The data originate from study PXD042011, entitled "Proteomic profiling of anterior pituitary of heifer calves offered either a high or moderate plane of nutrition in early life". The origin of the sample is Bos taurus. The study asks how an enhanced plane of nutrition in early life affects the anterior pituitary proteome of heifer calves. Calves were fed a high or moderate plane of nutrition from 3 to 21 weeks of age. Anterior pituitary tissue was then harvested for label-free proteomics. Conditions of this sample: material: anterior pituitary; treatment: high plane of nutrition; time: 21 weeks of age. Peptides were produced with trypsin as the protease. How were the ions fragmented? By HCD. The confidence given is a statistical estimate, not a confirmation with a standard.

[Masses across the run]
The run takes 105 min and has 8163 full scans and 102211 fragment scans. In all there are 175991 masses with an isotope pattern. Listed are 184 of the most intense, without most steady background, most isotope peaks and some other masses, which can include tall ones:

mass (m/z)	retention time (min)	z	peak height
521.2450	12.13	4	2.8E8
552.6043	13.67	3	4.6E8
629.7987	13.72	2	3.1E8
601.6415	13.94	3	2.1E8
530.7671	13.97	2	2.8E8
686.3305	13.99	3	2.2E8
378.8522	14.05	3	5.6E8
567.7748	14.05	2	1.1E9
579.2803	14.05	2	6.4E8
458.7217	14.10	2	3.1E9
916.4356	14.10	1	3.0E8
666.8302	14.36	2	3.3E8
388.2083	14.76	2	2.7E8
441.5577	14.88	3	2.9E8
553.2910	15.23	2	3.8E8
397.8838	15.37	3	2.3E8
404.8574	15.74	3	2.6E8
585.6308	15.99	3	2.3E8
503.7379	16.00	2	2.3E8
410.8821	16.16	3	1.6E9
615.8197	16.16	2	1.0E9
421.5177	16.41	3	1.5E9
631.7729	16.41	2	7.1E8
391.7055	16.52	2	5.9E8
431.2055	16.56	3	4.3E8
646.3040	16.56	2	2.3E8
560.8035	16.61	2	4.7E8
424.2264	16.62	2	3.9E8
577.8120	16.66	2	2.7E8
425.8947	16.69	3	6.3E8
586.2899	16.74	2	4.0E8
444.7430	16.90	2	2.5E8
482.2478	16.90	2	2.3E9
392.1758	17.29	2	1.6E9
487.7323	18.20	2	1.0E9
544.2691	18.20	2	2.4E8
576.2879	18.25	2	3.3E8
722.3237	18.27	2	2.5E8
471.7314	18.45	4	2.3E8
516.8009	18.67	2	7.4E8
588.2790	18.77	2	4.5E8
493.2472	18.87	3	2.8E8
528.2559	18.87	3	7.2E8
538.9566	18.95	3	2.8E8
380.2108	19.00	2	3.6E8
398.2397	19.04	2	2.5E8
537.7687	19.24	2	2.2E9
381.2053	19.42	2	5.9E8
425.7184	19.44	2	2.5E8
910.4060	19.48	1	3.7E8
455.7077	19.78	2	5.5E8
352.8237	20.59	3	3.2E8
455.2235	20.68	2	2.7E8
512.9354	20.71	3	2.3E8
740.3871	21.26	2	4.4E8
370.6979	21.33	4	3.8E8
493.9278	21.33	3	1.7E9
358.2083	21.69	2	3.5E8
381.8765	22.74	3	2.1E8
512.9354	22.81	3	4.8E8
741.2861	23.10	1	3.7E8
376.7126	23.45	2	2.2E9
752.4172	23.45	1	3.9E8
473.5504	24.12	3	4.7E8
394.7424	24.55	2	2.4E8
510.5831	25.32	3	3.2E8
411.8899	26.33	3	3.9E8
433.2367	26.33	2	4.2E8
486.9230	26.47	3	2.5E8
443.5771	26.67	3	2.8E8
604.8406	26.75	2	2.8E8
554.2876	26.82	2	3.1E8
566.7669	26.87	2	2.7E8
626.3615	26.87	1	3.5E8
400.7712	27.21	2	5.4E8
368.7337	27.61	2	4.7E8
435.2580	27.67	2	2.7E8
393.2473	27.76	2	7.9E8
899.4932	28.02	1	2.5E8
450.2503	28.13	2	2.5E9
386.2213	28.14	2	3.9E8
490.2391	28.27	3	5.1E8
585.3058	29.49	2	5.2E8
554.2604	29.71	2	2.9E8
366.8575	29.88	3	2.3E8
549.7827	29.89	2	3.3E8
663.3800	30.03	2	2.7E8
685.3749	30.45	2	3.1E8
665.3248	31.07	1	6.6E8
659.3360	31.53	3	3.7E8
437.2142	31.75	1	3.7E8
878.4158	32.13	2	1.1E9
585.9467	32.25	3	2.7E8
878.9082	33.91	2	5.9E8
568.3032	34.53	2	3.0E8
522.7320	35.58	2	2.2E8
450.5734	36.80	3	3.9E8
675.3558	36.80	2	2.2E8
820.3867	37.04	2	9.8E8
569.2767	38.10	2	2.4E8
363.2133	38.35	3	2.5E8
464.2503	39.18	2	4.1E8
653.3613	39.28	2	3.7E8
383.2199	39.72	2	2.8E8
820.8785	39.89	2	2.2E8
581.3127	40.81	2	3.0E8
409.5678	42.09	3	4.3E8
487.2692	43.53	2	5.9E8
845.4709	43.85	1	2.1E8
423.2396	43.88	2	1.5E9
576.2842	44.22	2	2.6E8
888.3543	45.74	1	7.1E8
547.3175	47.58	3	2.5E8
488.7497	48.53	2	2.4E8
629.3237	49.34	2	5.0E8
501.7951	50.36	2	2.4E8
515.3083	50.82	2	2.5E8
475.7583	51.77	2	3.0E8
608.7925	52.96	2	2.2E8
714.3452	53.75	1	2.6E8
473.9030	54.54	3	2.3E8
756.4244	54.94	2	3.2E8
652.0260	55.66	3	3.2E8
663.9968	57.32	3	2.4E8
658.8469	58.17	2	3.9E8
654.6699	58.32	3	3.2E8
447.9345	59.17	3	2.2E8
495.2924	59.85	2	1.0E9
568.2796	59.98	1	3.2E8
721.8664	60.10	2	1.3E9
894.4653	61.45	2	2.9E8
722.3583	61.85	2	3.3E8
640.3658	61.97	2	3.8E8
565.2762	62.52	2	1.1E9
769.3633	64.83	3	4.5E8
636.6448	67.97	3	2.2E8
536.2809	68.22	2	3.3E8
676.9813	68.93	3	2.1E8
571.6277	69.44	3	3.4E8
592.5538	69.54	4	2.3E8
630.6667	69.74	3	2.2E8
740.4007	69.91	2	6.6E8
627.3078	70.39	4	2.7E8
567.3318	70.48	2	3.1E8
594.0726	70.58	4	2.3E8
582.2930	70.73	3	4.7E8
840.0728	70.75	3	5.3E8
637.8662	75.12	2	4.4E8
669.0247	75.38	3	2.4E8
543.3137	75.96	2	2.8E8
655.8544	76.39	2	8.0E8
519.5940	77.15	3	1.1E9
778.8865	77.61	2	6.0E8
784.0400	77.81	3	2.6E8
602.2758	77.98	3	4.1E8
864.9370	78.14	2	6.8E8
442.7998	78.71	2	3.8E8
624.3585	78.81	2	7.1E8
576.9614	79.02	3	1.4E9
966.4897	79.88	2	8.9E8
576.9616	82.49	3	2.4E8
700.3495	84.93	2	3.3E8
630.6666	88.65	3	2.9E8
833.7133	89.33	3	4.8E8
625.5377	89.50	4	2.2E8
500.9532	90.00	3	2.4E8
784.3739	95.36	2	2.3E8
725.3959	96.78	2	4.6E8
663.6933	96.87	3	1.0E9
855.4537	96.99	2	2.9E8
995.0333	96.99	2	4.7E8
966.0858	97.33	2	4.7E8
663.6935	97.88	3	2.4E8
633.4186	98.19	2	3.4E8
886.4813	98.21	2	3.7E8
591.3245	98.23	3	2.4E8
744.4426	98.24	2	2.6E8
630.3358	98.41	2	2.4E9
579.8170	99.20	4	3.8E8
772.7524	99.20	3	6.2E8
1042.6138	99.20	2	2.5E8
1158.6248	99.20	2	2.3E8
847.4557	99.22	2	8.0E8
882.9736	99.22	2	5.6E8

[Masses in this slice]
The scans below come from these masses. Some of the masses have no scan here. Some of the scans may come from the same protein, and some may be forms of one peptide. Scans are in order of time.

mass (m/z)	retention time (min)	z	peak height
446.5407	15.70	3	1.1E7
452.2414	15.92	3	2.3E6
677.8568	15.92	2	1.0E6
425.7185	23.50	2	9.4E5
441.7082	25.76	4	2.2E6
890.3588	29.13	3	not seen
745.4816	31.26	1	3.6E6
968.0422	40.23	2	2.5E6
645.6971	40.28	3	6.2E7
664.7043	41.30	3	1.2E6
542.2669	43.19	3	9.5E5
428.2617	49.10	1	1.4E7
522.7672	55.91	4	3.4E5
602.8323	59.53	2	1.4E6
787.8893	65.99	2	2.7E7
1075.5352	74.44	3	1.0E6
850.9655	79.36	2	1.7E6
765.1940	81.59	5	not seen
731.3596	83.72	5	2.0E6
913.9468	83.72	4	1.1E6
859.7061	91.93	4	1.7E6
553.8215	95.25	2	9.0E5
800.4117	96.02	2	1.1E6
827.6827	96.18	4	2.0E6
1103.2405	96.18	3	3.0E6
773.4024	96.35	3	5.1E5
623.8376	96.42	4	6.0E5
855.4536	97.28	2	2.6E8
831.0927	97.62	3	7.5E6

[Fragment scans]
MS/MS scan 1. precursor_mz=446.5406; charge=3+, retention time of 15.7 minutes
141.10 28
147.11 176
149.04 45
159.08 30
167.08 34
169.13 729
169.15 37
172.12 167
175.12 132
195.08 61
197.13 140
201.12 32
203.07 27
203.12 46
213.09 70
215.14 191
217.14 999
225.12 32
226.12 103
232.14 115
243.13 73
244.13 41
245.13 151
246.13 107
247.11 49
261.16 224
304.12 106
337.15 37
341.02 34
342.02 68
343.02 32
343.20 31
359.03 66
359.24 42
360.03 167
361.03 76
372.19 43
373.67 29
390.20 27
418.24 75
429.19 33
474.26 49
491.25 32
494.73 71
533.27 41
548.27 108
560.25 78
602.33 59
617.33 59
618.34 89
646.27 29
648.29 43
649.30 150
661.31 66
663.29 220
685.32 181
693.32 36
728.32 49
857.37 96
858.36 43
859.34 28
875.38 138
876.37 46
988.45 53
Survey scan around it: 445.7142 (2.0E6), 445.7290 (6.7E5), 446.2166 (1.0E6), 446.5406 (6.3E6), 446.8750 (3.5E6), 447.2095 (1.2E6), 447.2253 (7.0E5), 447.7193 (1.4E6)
Peptide candidates:
1. FMAPGEVDTQDK 30%
From: Inversin (INVS, A0JN59), if the peptide is right
Peak labels:
- 147.11: y1
- 390.20: y3
- 491.25: y4
- 246.13: y4(2+)
- 988.45: y9
- 494.73: y9(2+)
- 244.13: y2-H2O
- 372.19: y3-H2O
- 429.19: b4-H2O

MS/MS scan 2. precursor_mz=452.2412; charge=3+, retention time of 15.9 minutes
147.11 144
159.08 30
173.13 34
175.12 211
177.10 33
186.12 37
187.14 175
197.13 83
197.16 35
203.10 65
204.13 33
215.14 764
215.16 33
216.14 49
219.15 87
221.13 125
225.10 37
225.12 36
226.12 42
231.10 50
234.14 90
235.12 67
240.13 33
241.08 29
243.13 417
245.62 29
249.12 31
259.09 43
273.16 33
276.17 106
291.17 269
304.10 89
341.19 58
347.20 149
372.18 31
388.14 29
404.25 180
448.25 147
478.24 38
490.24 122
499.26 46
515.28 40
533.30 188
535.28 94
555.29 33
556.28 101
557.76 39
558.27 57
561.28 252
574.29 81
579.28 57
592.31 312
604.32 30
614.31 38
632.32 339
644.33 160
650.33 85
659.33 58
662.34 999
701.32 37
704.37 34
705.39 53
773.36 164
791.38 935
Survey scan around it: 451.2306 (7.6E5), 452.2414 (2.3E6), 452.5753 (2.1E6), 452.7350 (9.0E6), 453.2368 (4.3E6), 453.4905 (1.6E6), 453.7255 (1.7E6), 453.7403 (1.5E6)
Peptide candidates:
1. ELQHAALGSTATR 99%
From: Secretory carrier-associated membrane protein 3 (SCAMP3, Q58DR5)
Peak labels:
- 175.12: y1
- 276.17: y2
- 347.20: y3
- 448.25: y4
- 535.28: y5
- 592.31: y6
- 705.39: y7
- 243.13: b2
- 579.28: b5
- 650.33: b6
- 574.29: y6-H2O
- 604.32: y12-H2O(2+)
- 225.12: b2-H2O
- 490.24: b4-H2O
- 245.62: b4-H2O(2+)
- 561.28: b5-H2O
- 632.32: b6-H2O
- 215.14: a2

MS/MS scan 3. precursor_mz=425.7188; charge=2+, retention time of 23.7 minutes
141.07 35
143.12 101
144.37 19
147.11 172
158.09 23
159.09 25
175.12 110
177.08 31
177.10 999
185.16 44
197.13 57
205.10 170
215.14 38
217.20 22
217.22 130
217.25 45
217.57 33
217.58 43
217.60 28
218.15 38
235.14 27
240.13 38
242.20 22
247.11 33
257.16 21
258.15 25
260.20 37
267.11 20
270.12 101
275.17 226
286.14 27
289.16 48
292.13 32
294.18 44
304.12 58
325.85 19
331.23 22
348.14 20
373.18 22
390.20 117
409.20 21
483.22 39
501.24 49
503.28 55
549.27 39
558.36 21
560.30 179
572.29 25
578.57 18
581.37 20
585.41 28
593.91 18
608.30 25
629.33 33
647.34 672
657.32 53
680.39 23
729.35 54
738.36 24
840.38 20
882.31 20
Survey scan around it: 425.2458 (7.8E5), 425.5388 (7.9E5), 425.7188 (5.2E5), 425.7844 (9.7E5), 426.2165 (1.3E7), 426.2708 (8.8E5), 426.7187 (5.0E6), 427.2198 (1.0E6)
Peptide candidates:
1. EIFGEGAK 75%
2. EIAQDFK 10%
From: ADAM metallopeptidase domain 21 (ADAM21, A0ABI0P249), if the peptide is right
Peak labels (best match):
- 147.11: y1
- 218.15: y2
- 275.17: y3
- 608.30: y6
- 257.16: y3-H2O
- 258.15: y3-NH3
- 215.14: a2
Probable second peptide in the scan: GFSGLDGAK/2 at m/z 426.22, with b2 205.10, b3 292.13, y4 390.20, y5 503.28, y6 560.30, y7 647.34

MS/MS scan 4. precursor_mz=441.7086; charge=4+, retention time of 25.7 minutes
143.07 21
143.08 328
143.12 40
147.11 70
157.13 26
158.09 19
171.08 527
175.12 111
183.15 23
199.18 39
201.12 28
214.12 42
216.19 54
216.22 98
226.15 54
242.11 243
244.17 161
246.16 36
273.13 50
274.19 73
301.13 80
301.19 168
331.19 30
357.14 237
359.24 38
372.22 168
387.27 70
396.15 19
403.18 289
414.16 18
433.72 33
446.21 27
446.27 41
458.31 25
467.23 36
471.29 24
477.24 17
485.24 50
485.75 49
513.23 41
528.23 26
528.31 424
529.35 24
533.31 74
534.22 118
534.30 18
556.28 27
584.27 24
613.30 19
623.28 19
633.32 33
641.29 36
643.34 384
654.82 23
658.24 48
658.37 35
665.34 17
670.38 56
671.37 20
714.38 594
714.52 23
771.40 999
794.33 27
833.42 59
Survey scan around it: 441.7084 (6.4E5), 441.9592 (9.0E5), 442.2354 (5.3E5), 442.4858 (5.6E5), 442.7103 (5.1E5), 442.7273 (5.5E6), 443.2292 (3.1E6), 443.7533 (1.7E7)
Peptide candidates:
1. RMDMPYHYHSSLAR 90%
From: Alpha-N-acetylgalactosaminidase (NAGA, Q58DH9)
Peak labels:
- 175.12: y1
- 246.16: y2
- 359.24: y3
- 446.27: y4
- 533.31: y5
- 833.42: y7
- 485.75: y8(2+)
- 403.18: b3
- 534.22: b4
- 794.33: b6
- 158.09: y1-NH3
- 477.24: y8-NH3(2+)

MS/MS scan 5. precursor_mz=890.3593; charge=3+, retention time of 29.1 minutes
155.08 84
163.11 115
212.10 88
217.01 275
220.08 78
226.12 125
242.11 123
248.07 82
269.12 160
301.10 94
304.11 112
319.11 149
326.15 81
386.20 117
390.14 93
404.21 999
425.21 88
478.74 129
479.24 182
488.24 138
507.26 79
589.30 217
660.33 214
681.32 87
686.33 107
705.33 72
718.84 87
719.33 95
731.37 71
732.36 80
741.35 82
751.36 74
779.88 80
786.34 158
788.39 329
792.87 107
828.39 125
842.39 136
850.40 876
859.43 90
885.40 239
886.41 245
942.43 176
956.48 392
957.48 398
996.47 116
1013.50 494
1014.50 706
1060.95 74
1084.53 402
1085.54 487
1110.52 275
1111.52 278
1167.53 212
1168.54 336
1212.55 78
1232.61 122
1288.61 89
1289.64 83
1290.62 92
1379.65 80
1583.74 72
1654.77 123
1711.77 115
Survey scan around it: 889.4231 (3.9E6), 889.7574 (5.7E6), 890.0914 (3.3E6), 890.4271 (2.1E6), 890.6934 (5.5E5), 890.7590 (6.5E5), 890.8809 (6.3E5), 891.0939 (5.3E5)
Peptide candidates:
1. C(cam)SAAC(cam)C(cam)EESQASMQQVHQC(cam)IER 60%
From: Protein FAM136A (FAM136A, Q2HJI3), if the peptide is right
Peak labels:
- 705.33: y5
- 842.39: y6
- 248.07: b2
- 319.11: b3
- 390.14: b4
- 301.10: b3-H2O
- 220.08: a2

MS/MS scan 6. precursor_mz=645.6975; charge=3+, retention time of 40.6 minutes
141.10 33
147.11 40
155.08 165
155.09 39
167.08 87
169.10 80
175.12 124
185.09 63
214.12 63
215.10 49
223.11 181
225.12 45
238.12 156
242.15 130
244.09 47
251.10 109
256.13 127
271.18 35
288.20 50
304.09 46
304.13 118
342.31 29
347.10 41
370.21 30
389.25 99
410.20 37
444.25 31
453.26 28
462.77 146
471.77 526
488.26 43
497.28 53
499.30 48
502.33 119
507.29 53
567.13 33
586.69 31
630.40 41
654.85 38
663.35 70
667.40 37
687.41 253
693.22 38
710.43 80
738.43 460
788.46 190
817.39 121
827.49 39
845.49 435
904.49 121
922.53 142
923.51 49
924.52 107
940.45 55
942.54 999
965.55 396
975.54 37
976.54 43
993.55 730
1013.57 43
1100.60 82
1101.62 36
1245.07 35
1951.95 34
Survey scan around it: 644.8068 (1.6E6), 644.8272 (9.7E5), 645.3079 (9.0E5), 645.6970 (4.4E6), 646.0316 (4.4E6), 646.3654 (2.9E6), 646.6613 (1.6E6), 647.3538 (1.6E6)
Peptide candidates:
1. LQTRPAAPSAPGTGQLTLR 99%
From: Synaptic vesicle membrane protein VAT-1 homolog (VAT1, F1MUP9)
Peak labels:
- 175.12: y1
- 288.20: y2
- 389.25: y3
- 502.33: y4
- 630.40: y5
- 687.41: y6
- 788.46: y7
- 845.49: y8
- 942.54: y9
- 471.77: y9(2+)
- 1013.57: y10
- 507.29: y10(2+)
- 1100.60: y11
- 242.15: b2
- 499.30: b4
- 738.43: b7
- 993.55: b10
- 497.28: b10(2+)
- 271.18: y2-NH3
- 924.52: y9-H2O
- 462.77: y9-H2O(2+)
- 225.12: b2-NH3
- 904.49: b9-H2O
- 975.54: b10-H2O
- 488.26: b10-H2O(2+)
- 710.43: a7
- 965.55: a10
- 141.10: PA-CO internal
- 155.08: PG internal
- 167.08: PS-H2O internal
- 169.10: PA internal
- 185.09: PS internal
- 238.12: APS-H2O internal
- 256.13: APS internal
- 410.20: PSAPG internal
- 976.54: b10-H2O 13C

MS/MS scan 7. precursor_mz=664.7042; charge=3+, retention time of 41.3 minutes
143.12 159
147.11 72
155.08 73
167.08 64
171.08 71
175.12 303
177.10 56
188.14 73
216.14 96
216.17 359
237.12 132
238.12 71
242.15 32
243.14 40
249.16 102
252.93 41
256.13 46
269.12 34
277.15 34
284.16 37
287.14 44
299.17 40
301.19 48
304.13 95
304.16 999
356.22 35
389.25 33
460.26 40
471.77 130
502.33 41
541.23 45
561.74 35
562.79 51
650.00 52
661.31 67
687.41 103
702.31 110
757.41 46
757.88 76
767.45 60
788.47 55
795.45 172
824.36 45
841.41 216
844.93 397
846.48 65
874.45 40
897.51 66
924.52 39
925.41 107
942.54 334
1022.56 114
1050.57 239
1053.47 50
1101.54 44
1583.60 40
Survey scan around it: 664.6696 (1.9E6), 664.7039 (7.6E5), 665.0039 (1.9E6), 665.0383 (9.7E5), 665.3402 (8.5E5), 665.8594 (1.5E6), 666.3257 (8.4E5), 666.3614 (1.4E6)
Peptide candidates:
1. (cam)-LQTRPAAPSAPGTGQLTLR 30%
From: Synaptic vesicle membrane protein VAT-1 homolog (VAT1, F1MUP9), if the peptide is right
Peak labels:
- 175.12: y1
- 389.25: y3
- 502.33: y4
- 687.41: y6
- 788.47: y7
- 942.54: y9
- 471.77: y9(2+)
- 299.17: b2
- 795.45: b7
- 1050.57: b10
- 924.52: y9-H2O
- 143.12: a1
- 767.45: a7
- 238.12: APS-H2O internal
- 256.13: APS internal
- 287.14: TGQ internal

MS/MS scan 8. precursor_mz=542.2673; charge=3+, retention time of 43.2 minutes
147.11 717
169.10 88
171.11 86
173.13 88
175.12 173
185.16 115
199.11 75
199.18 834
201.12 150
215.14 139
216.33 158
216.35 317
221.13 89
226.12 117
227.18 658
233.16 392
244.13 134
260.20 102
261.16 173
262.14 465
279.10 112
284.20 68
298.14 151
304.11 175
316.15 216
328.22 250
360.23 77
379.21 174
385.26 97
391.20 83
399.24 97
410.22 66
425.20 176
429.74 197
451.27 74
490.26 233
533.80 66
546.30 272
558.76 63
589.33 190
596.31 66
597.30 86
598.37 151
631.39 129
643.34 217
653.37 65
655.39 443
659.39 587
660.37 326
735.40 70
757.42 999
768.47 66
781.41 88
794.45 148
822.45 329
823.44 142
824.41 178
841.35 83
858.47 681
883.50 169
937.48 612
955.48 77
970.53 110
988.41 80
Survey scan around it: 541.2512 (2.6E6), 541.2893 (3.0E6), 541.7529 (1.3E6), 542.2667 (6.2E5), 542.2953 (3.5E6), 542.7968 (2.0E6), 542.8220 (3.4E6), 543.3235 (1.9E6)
Peptide candidates:
1. FLTFKDDDPGEVNK 99%
From: Large ribosomal subunit protein mL39 (MRPL39, A0A3Q1M488)
Peak labels:
- 147.11: y1
- 360.23: y3
- 546.30: y5
- 643.34: y6
- 988.41: y9
- 558.76: y10(2+)
- 261.16: b2
- 244.13: y2-NH3
- 233.16: a2
Probable second peptide in the scan: LITPAVVSER/2 at m/z 542.82, with y1 175.12, b2 227.18, b3 328.22, y4 490.26, y5 589.33, y7 757.42, y8 858.47

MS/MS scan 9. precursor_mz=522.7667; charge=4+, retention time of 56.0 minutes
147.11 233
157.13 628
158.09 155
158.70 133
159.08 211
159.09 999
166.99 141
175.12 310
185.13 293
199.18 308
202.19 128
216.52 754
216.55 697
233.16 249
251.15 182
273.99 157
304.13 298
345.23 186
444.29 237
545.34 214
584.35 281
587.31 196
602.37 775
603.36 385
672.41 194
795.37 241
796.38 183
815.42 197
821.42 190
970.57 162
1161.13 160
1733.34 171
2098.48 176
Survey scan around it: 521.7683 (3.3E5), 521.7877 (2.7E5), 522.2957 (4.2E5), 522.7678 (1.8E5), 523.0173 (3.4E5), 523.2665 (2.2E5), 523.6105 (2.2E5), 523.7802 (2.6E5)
Peptide candidates:
1. RASYGHSMVVDPWGTVVAR 90%
From: Deaminated glutathione amidase (NIT1, Q32LH4)
Peak labels:
- 175.12: y1
- 345.23: y3
- 444.29: y4
- 545.34: y5
- 602.37: y6
- 158.09: b3(2+)
- 584.35: y6-H2O
- 159.09: imm(W)

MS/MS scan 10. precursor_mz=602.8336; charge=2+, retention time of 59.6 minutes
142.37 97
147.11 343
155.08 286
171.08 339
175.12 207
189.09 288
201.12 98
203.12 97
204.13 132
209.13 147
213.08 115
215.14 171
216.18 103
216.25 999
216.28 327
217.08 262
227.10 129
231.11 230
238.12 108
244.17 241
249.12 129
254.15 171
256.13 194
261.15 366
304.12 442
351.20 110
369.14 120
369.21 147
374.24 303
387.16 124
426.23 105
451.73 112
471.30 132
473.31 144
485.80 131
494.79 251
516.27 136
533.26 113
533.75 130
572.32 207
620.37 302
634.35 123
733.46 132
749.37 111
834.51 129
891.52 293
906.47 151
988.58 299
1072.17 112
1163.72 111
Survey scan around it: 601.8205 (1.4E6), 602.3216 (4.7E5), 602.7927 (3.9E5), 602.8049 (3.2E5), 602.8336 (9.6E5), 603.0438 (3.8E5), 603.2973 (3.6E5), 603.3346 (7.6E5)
Peptide candidates:
1. TDPGTIFVLNK 99%
From: Large ribosomal subunit protein mL39 (MRPL39, A0A3Q1M488)
Peak labels:
- 147.11: y1
- 261.15: y2
- 374.24: y3
- 473.31: y4
- 620.37: y5
- 733.46: y6
- 834.51: y7
- 891.52: y8
- 988.58: y9
- 494.79: y9(2+)
- 217.08: b2
- 485.80: y9-H2O(2+)
- 189.09: a2
- 238.12: PGT-H2O internal
- 256.13: PGT internal
- 369.21: PGTI internal

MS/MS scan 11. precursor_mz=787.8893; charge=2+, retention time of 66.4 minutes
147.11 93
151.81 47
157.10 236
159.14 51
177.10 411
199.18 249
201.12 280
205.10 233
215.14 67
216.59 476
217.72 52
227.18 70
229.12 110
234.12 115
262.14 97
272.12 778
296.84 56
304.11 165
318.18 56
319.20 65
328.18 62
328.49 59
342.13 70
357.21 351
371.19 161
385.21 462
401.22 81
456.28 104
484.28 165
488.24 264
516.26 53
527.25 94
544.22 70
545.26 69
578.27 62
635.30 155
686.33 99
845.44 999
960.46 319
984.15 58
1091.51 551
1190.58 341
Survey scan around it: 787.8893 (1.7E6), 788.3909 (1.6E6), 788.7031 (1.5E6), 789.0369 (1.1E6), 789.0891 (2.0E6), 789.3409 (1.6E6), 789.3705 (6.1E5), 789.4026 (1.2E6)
Peptide candidates:
1. GVDIVMDPLGGSDTAK 99%
From: Synaptic vesicle membrane protein VAT-1 homolog (VAT1, F1MUP9)
Peak labels:
- 147.11: y1
- 319.20: y3
- 578.27: y6
- 635.30: y7
- 845.44: y9
- 960.46: y10
- 1091.51: y11
- 1190.58: y12
- 157.10: b2
- 272.12: b3
- 385.21: b4
- 484.28: b5
- 201.12: y2-NH3
- 357.21: a4
- 456.28: a5
- 229.12: DI internal
- 328.18: VDI internal
- 527.25: PLGGSD internal

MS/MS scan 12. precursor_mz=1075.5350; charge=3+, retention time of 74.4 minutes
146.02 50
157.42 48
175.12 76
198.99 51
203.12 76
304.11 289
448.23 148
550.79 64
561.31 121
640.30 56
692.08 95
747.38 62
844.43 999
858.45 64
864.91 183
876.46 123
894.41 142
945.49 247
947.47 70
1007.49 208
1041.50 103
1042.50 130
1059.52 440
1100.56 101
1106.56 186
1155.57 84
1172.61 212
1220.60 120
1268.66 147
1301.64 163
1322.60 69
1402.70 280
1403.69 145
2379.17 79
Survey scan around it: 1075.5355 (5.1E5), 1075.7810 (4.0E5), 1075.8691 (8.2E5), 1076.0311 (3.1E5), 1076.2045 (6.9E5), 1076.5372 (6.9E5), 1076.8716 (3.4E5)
Peptide candidates:
1. VMPHTEAQIVNTETGTLTELNTPGELC(cam)IR 99%
From: Medium-chain acyl-CoA ligase ACSF2, mitochondrial (ACSF2, Q17QJ1)
Peak labels:
- 175.12: y1
- 448.23: y3
- 561.31: y4
- 747.38: y6
- 844.43: y7
- 945.49: y8
- 1059.52: y9
- 1172.61: y10
- 1301.64: y11
- 1402.70: y12
- 894.41: b8
- 1007.49: b9
- 1106.56: b10
- 1220.60: b11
- 1041.50: y9-H2O
- 1042.50: y9-NH3
- 1155.57: y10-NH3
- 1100.56: y20-H2O(2+)
- 203.12: a2

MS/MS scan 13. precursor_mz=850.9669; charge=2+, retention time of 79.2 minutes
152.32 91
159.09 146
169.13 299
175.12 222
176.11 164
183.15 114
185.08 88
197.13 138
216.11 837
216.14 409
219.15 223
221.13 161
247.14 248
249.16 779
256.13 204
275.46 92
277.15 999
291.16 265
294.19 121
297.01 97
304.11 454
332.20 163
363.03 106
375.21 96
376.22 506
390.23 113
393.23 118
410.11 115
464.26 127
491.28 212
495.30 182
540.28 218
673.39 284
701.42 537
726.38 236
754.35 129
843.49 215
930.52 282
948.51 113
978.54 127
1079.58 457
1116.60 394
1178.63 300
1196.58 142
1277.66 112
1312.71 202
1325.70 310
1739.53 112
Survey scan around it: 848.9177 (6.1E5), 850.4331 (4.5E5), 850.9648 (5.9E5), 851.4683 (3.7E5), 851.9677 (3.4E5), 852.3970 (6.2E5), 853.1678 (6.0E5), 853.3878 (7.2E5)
Peptide candidates:
1. YIVFVTNYPLTVSGK 99%
From: Medium-chain acyl-CoA ligase ACSF2, mitochondrial (ACSF2, Q17QJ1)
Peak labels:
- 291.16: y3
- 390.23: y4
- 491.28: y5
- 701.42: y7
- 978.54: y9
- 1079.58: y10
- 540.28: y10(2+)
- 1178.63: y11
- 1325.70: y12
- 277.15: b2
- 376.22: b3
- 249.16: a2
- 219.15: VF-CO internal
- 247.14: VF internal

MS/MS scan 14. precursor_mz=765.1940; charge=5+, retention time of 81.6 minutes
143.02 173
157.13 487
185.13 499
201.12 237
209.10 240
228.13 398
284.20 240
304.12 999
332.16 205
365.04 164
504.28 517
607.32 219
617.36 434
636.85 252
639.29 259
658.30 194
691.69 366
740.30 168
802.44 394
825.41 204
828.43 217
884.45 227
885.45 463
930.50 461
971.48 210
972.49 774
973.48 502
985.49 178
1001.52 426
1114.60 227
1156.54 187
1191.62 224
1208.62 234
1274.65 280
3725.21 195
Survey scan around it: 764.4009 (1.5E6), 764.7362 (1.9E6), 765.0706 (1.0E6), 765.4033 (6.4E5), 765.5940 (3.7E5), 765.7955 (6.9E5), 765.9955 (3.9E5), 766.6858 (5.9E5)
Peptide candidates: unidentified

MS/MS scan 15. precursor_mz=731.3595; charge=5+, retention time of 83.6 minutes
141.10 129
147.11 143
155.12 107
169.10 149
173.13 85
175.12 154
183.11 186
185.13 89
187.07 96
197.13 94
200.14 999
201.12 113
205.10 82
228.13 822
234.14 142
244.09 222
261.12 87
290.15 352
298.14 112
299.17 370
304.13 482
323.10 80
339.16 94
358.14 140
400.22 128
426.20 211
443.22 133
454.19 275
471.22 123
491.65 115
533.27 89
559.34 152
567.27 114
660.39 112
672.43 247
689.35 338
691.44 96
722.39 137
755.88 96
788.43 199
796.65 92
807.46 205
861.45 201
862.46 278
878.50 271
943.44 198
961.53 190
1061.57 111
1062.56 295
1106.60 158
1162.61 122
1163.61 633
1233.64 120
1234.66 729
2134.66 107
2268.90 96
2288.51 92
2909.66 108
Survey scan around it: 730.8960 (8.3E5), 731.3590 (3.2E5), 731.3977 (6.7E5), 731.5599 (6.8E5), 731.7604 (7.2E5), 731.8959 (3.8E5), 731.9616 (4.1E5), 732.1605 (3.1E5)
Peptide candidates:
1. GGENIYPAELEDFFHTHPQVQEVQVVGVKDDR 90%
From: Medium-chain acyl-CoA ligase ACSF2, mitochondrial (ACSF2, Q17QJ1)
Peak labels:
- 175.12: y1
- 290.15: y2
- 533.27: y4
- 689.35: y6
- 788.43: y7
- 244.09: b3
- 358.14: b4
- 471.22: b5
- 454.19: b5-NH3
Probable second peptide in the scan: NLATTVTEEILEK/2 at m/z 730.90, with y1 147.11, b2 228.13, b3 299.17, b4 400.22, y7 861.45, y9 1061.57

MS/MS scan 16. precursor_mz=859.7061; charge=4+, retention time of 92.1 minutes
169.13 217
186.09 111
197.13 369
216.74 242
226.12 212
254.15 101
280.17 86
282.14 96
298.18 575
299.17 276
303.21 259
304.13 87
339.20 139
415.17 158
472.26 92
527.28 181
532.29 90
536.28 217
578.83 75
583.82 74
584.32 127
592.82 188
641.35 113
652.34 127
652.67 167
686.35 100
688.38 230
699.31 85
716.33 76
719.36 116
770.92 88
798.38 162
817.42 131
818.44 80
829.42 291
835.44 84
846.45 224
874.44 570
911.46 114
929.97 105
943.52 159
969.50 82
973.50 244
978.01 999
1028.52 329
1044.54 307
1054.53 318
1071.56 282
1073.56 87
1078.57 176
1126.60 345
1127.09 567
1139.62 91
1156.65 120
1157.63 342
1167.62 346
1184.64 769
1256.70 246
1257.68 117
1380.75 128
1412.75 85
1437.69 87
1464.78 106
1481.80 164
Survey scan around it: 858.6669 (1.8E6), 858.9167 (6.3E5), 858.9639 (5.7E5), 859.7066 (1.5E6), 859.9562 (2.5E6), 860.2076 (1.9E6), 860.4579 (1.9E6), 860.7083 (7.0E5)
Peptide candidates:
1. QGLYDRLPQLPVTPGMEGAGVVIAVGEGVNDRK 99%
From: Synaptic vesicle membrane protein VAT-1 homolog (VAT1, F1MUP9)
Peak labels:
- 303.21: y2
- 532.29: y4
- 688.38: y6
- 817.42: y7
- 874.44: y8
- 973.50: y9
- 1044.54: y10
- 1157.63: y11
- 1256.70: y12
- 770.92: y16(2+)
- 835.44: y17(2+)
- 978.01: y20(2+)
- 652.34: y20(3+)
- 1028.52: y21(2+)
- 1126.60: y23(2+)
- 186.09: b2
- 299.17: b3
- 846.45: b7
- 943.52: b8
- 472.26: b8(2+)
- 1071.56: b9
- 536.28: b9(2+)
- 1184.64: b10
- 592.82: b10(2+)
- 641.35: b11(2+)
- 1380.75: b12
- 1481.80: b13
- 818.44: b15(2+)
- 1139.62: y11-H2O
- 969.50: y20-NH3(2+)
- 282.14: b3-NH3
- 716.33: b6-NH3
- 829.42: b7-NH3
- 1054.53: b9-NH3
- 527.28: b9-H2O(2+)
- 1167.62: b10-NH3
- 583.82: b10-H2O(2+)
- 584.32: b10-NH3(2+)
- 1464.78: b13-NH3
- 1156.65: a10
- 169.13: PV-CO internal
- 197.13: PV internal
- 226.12: PQ internal
- 280.17: PVT-H2O internal
- 298.18: PVT internal
- 339.20: LPQ internal
- 415.17: PGME internal
- 652.67: y20(3+) 13C

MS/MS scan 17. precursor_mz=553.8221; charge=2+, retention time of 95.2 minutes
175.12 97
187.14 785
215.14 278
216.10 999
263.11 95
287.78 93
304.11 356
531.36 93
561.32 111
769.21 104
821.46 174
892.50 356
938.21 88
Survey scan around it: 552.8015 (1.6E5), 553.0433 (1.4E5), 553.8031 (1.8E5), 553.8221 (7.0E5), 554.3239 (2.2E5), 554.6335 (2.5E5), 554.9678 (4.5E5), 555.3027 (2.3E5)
Peptide candidates:
1. TIAFISWLR 99%
From: Protein transport protein Sec24A (SEC24A, A6QNT8)
Peak labels:
- 175.12: y1
- 561.32: y4
- 821.46: y6
- 892.50: y7
- 215.14: b2
- 187.14: a2

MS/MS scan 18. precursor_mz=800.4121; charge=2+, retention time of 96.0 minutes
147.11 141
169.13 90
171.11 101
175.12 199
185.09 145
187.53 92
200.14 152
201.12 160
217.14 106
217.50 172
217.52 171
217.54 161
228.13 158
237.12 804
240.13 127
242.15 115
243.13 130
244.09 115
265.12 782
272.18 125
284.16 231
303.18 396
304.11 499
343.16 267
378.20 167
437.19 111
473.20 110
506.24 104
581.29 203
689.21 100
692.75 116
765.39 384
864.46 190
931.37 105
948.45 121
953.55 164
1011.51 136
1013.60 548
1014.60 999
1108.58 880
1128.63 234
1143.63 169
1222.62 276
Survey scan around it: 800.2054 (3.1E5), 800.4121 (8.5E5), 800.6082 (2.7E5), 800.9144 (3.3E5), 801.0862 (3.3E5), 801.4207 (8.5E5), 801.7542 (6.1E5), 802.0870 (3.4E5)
Peptide candidates:
1. TYINPFVSFIDQR 65%
2. TYINPFVSFLDQR 30%
From: Protein transport protein Sec24A (SEC24A, A6QNT8)
Peak labels (best match):
- 175.12: y1
- 303.18: y2
- 765.39: y6
- 864.46: y7
- 1011.51: y8
- 1108.58: y9
- 1222.62: y10
- 265.12: b2
- 378.20: b3
- 237.12: a2

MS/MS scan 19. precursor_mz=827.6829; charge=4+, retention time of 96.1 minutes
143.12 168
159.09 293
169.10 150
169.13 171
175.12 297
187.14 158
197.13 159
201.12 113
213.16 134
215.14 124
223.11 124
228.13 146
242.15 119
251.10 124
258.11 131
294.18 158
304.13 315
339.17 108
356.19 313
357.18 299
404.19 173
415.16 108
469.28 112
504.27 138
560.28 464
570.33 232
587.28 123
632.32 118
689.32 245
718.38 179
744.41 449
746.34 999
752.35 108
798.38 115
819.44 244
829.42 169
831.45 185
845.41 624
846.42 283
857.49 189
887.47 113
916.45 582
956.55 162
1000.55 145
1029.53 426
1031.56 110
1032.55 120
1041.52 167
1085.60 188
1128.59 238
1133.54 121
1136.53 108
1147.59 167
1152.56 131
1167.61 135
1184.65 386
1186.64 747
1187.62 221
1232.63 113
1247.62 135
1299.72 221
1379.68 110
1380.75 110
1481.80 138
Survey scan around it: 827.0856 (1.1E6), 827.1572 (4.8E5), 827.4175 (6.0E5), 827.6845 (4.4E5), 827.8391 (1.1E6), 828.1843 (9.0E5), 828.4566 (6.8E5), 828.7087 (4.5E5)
Against scan 16, the neutral mass is about 128.09 Da lighter. Recurring here: that scan's b10, b12 and b13. Shifted by that mass: scan 16's y2 to 175.12 (y1 here), y4 to 404.19 (y3 here), y6 to 560.28 (y5 here), y7 to 689.32 (y6 here), y8 to 746.34 (y7 here).
Peptide candidates:
1. QGLYDRLPQLPVTPGMEGAGVVIAVGEGVNDR 90%
From: Synaptic vesicle membrane protein VAT-1 homolog (VAT1, F1MUP9)
Peak labels:
- 175.12: y1
- 404.19: y3
- 560.28: y5
- 689.32: y6
- 746.34: y7
- 845.41: y8
- 916.45: y9
- 1029.53: y10
- 1128.59: y11
- 1184.65: b10
- 1380.75: b12
- 1481.80: b13
- 829.42: b7-NH3
- 1167.61: b10-NH3
- 1187.62: b23-H2O(2+)
- 228.13: AGV internal
- 258.11: EGA internal
- 357.18: AVGE internal
- 415.16: PGME internal

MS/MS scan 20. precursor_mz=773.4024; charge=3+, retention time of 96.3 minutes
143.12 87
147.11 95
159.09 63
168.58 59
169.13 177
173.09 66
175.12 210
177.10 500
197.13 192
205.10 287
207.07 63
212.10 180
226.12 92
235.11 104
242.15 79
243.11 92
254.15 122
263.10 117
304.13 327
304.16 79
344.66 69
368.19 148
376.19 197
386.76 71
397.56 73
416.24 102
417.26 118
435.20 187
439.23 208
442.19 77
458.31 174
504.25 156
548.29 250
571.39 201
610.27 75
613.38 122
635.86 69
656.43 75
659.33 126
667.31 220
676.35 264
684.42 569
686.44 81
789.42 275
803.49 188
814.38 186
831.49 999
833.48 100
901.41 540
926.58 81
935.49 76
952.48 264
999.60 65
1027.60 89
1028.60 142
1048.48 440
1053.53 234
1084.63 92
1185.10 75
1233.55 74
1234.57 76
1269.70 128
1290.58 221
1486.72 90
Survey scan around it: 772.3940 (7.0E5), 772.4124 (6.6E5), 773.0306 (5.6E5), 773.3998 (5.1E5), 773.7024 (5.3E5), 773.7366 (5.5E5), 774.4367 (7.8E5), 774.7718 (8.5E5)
Peptide candidates:
1. RFLPVAFPVGNAFSFYQSNR via the M+1 peak 99%
From: Endoplasmic reticulum transmembrane helix translocase (ATP13A1, F1MYA8)
Peak labels:
- 175.12: y1
- 376.19: y3
- 504.25: y4
- 667.31: y5
- 814.38: y6
- 901.41: y7
- 1048.48: y8
- 1233.55: y10
- 1290.58: y11
- 1486.72: y13
- 417.26: b3
- 613.38: b5
- 684.42: b6
- 831.49: b7
- 416.24: b7(2+)
- 1027.60: b9
- 1084.63: b10
- 1269.70: b12
- 803.49: a7
- 169.13: PV-CO internal
- 197.13: PV internal
- 235.11: FS internal
- 243.11: GNA internal
- 254.15: PVG internal
- 439.23: PVGNA internal
- 1028.60: b9 13C

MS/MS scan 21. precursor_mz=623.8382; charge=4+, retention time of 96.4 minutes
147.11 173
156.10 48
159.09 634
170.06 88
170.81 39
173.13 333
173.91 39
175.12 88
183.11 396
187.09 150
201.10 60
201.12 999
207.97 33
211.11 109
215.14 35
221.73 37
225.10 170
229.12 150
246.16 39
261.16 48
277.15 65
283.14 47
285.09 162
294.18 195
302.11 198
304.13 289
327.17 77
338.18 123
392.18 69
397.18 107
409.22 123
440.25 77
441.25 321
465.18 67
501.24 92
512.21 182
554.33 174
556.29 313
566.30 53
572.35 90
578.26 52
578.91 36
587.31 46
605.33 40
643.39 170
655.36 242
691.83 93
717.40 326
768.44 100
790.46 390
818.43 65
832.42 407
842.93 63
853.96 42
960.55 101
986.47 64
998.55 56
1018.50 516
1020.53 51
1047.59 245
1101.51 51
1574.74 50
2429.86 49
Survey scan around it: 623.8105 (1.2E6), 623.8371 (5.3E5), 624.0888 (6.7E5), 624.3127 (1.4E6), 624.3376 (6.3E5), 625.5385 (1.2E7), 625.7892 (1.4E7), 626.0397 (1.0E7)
Peptide candidates:
1. SHIEVYLRPLASEASAIVFFSR 90%
From: Alpha-N-acetylgalactosaminidase (NAGA, Q58DH9)
Peak labels:
- 175.12: y1
- 409.22: y3
- 556.29: y4
- 655.36: y5
- 768.44: y6
- 225.10: b2
- 338.18: b3
- 566.30: b5
- 818.43: b15-H2O(2+)
Probable second peptide in the scan: EVWDYIFFK/2 at m/z 623.81, with y1 147.11, b2 229.12, y2 294.18, y3 441.25, y4 554.33, y5 717.40, y6 832.42, y7 1018.50

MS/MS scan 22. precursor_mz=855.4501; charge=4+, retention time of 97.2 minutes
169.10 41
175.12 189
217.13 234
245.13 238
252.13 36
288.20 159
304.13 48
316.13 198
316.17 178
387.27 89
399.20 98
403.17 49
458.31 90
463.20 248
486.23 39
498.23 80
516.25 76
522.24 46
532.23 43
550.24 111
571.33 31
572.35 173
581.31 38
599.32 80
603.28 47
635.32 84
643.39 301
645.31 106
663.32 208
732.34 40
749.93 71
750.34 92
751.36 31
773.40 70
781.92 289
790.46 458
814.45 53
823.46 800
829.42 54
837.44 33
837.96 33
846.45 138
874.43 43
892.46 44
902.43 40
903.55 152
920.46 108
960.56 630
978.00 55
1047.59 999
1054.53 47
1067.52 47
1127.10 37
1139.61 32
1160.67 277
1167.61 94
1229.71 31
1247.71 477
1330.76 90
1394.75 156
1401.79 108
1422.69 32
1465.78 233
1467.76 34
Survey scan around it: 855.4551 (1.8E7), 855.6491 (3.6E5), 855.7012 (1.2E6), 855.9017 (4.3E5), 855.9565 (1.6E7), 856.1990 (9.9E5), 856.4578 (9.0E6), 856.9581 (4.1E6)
Relative to scan 16, this peptide measures about 17.02 Da lighter. Recurring here: that scan's y8 and y20(2+). Shifted by that mass: that scan's b7 to 829.42, b9 to 1054.53, b10 to 1167.61.
Peptide candidates:
1. (pyro)-QGLYDRLPQLPVTPGMEGAGVVIAVGEGVNDRK 60%
From: Synaptic vesicle membrane protein VAT-1 homolog (VAT1, F1MUP9), if the peptide is right
Peak labels:
- 874.43: y8
- 978.00: y20(2+)
- 829.42: b7
- 1054.53: b9
- 1167.61: b10
- 1394.75: b28(2+)
- 1139.61: y11-H2O
- 1465.78: y15-H2O
- 892.46: y18-NH3(2+)
- 920.46: y19-H2O(2+)
Probable second peptide in the scan: FPAM(ox)SLSGLFANAVLR/2 at m/z 855.46, with y1 175.12, b2 245.13, y2 288.20, b3 316.17, y3 387.27, y4 458.31, b4 463.20, b5 550.24, y5 572.35, y6 643.39, b6 663.32, y7 790.46, y9 960.56, y10 1047.59, b10 1067.52, y11 1160.67, y12 1247.71

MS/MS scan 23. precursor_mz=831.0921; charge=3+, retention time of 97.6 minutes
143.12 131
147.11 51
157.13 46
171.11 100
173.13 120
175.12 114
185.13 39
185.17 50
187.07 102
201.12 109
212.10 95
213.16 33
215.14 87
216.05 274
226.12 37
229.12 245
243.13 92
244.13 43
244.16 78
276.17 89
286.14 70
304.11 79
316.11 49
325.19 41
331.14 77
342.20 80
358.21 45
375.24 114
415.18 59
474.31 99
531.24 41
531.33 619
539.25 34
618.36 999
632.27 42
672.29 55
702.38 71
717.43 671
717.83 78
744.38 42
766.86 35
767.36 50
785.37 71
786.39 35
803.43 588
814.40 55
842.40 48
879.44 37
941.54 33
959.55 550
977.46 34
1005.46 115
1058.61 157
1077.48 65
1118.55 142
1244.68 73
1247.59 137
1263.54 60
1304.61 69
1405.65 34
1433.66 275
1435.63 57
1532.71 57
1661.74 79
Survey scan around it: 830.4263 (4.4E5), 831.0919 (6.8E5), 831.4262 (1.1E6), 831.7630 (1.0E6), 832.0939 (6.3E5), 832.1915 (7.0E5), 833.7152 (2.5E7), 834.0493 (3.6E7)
Peptide candidates:
1. AVC(cam)GFHLGYLEGEVELVSGVVTR 99%
From: Synaptic vesicle membrane protein VAT-1 homolog (VAT1, F1MUP9)
Peak labels:
- 175.12: y1
- 276.17: y2
- 375.24: y3
- 474.31: y4
- 531.33: y5
- 618.36: y6
- 717.43: y7
- 959.55: y9
- 1058.61: y10
- 1244.68: y12
- 171.11: b2
- 331.14: b3
- 672.29: b6
- 785.37: b7
- 842.40: b8
- 1005.46: b9
- 1118.55: b10
- 1247.59: b11
- 1304.61: b12
- 1433.66: b13
- 1532.71: b14
- 766.86: b14(2+)
- 1661.74: b15
- 358.21: y3-NH3
- 941.54: y9-H2O
- 767.36: b7-H2O
- 143.12: a2
- 814.40: a8
- 977.46: a9
- 1405.65: a13
- 173.13: VT-CO internal
- 185.17: LV-CO internal
- 187.07: EG internal
- 201.12: VT internal
- 213.16: LV internal
- 215.14: LE-CO internal
- 229.12: EV internal
- 243.13: LE internal
- 286.14: GEV internal
- 316.11: EGE internal
- 342.20: VEL internal
- 415.18: EGEV internal

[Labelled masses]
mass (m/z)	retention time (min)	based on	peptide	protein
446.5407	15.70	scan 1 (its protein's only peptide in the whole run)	FMAPGEVDTQDK (only a guess)	INVS, if the peptide is right (rests on one peptide)
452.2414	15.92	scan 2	ELQHAALGSTATR	SCAMP3
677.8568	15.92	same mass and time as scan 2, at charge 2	ELQHAALGSTATR	SCAMP3
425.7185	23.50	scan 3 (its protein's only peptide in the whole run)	EIFGEGAK (uncertain)	ADAM21, if the peptide is right (rests on one peptide)
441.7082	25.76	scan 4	RMDMPYHYHSSLAR	NAGA
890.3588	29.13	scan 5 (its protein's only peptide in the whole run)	C(cam)SAAC(cam)C(cam)EESQASMQQVHQC(cam)IER (uncertain)	FAM136A, if the peptide is right (rests on one peptide)
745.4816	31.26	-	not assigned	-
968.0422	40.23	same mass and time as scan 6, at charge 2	LQTRPAAPSAPGTGQLTLR	VAT1
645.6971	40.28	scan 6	LQTRPAAPSAPGTGQLTLR	VAT1
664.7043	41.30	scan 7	(cam)-LQTRPAAPSAPGTGQLTLR (only a guess)	VAT1, if the peptide is right
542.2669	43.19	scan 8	FLTFKDDDPGEVNK	MRPL39
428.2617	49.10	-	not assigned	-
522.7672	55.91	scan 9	RASYGHSMVVDPWGTVVAR	NIT1
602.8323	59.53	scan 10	TDPGTIFVLNK	MRPL39
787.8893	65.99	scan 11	GVDIVMDPLGGSDTAK	VAT1
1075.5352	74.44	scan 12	VMPHTEAQIVNTETGTLTELNTPGELC(cam)IR	ACSF2
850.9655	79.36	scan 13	YIVFVTNYPLTVSGK	ACSF2
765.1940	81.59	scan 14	not assigned	-
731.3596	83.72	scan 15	GGENIYPAELEDFFHTHPQVQEVQVVGVKDDR	ACSF2
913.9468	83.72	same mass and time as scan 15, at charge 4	GGENIYPAELEDFFHTHPQVQEVQVVGVKDDR	ACSF2
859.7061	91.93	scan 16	QGLYDRLPQLPVTPGMEGAGVVIAVGEGVNDRK	VAT1
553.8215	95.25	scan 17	TIAFISWLR	SEC24A
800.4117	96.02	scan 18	TYINPFVSFIDQR (I or L uncertain)	SEC24A
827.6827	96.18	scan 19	QGLYDRLPQLPVTPGMEGAGVVIAVGEGVNDR	VAT1
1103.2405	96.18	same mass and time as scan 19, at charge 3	QGLYDRLPQLPVTPGMEGAGVVIAVGEGVNDR	VAT1
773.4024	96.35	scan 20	RFLPVAFPVGNAFSFYQSNR via the M+1 peak	ATP13A1
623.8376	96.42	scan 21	SHIEVYLRPLASEASAIVFFSR	NAGA
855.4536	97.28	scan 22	(pyro)-QGLYDRLPQLPVTPGMEGAGVVIAVGEGVNDRK (uncertain)	VAT1, if the peptide is right
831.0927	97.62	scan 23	AVC(cam)GFHLGYLEGEVELVSGVVTR	VAT1

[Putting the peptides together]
- Scans 4 and 21: 2 peptides of Alpha-N-acetylgalactosaminidase (NAGA, Q58DH9). These scans cover residues 322-357 of its 411 residues.
- Scans 6, 11, 16, 19 and 23: 5 peptides of Synaptic vesicle membrane protein VAT-1 homolog (VAT1, F1MUP9). These scans cover residues 73-91, 106-138, 265-280 and 331-353 of its 402 residues. Scans 7 and 22 may belong here too.
- Scans 8 and 10: 2 peptides of Large ribosomal subunit protein mL39 (MRPL39, A0A3Q1M488). These scans cover residues 70-80 and 124-137 of its 376 residues.
- Scans 12, 13 and 15: 3 peptides of Medium-chain acyl-CoA ligase ACSF2, mitochondrial (ACSF2, Q17QJ1). These scans cover residues 436-464, 516-547 and 585-599 of its 615 residues.
- Scans 17 and 18: 2 peptides of Protein transport protein Sec24A (SEC24A, A6QNT8). These scans cover residues 442-454 and 1041-1049 of its 1099 residues.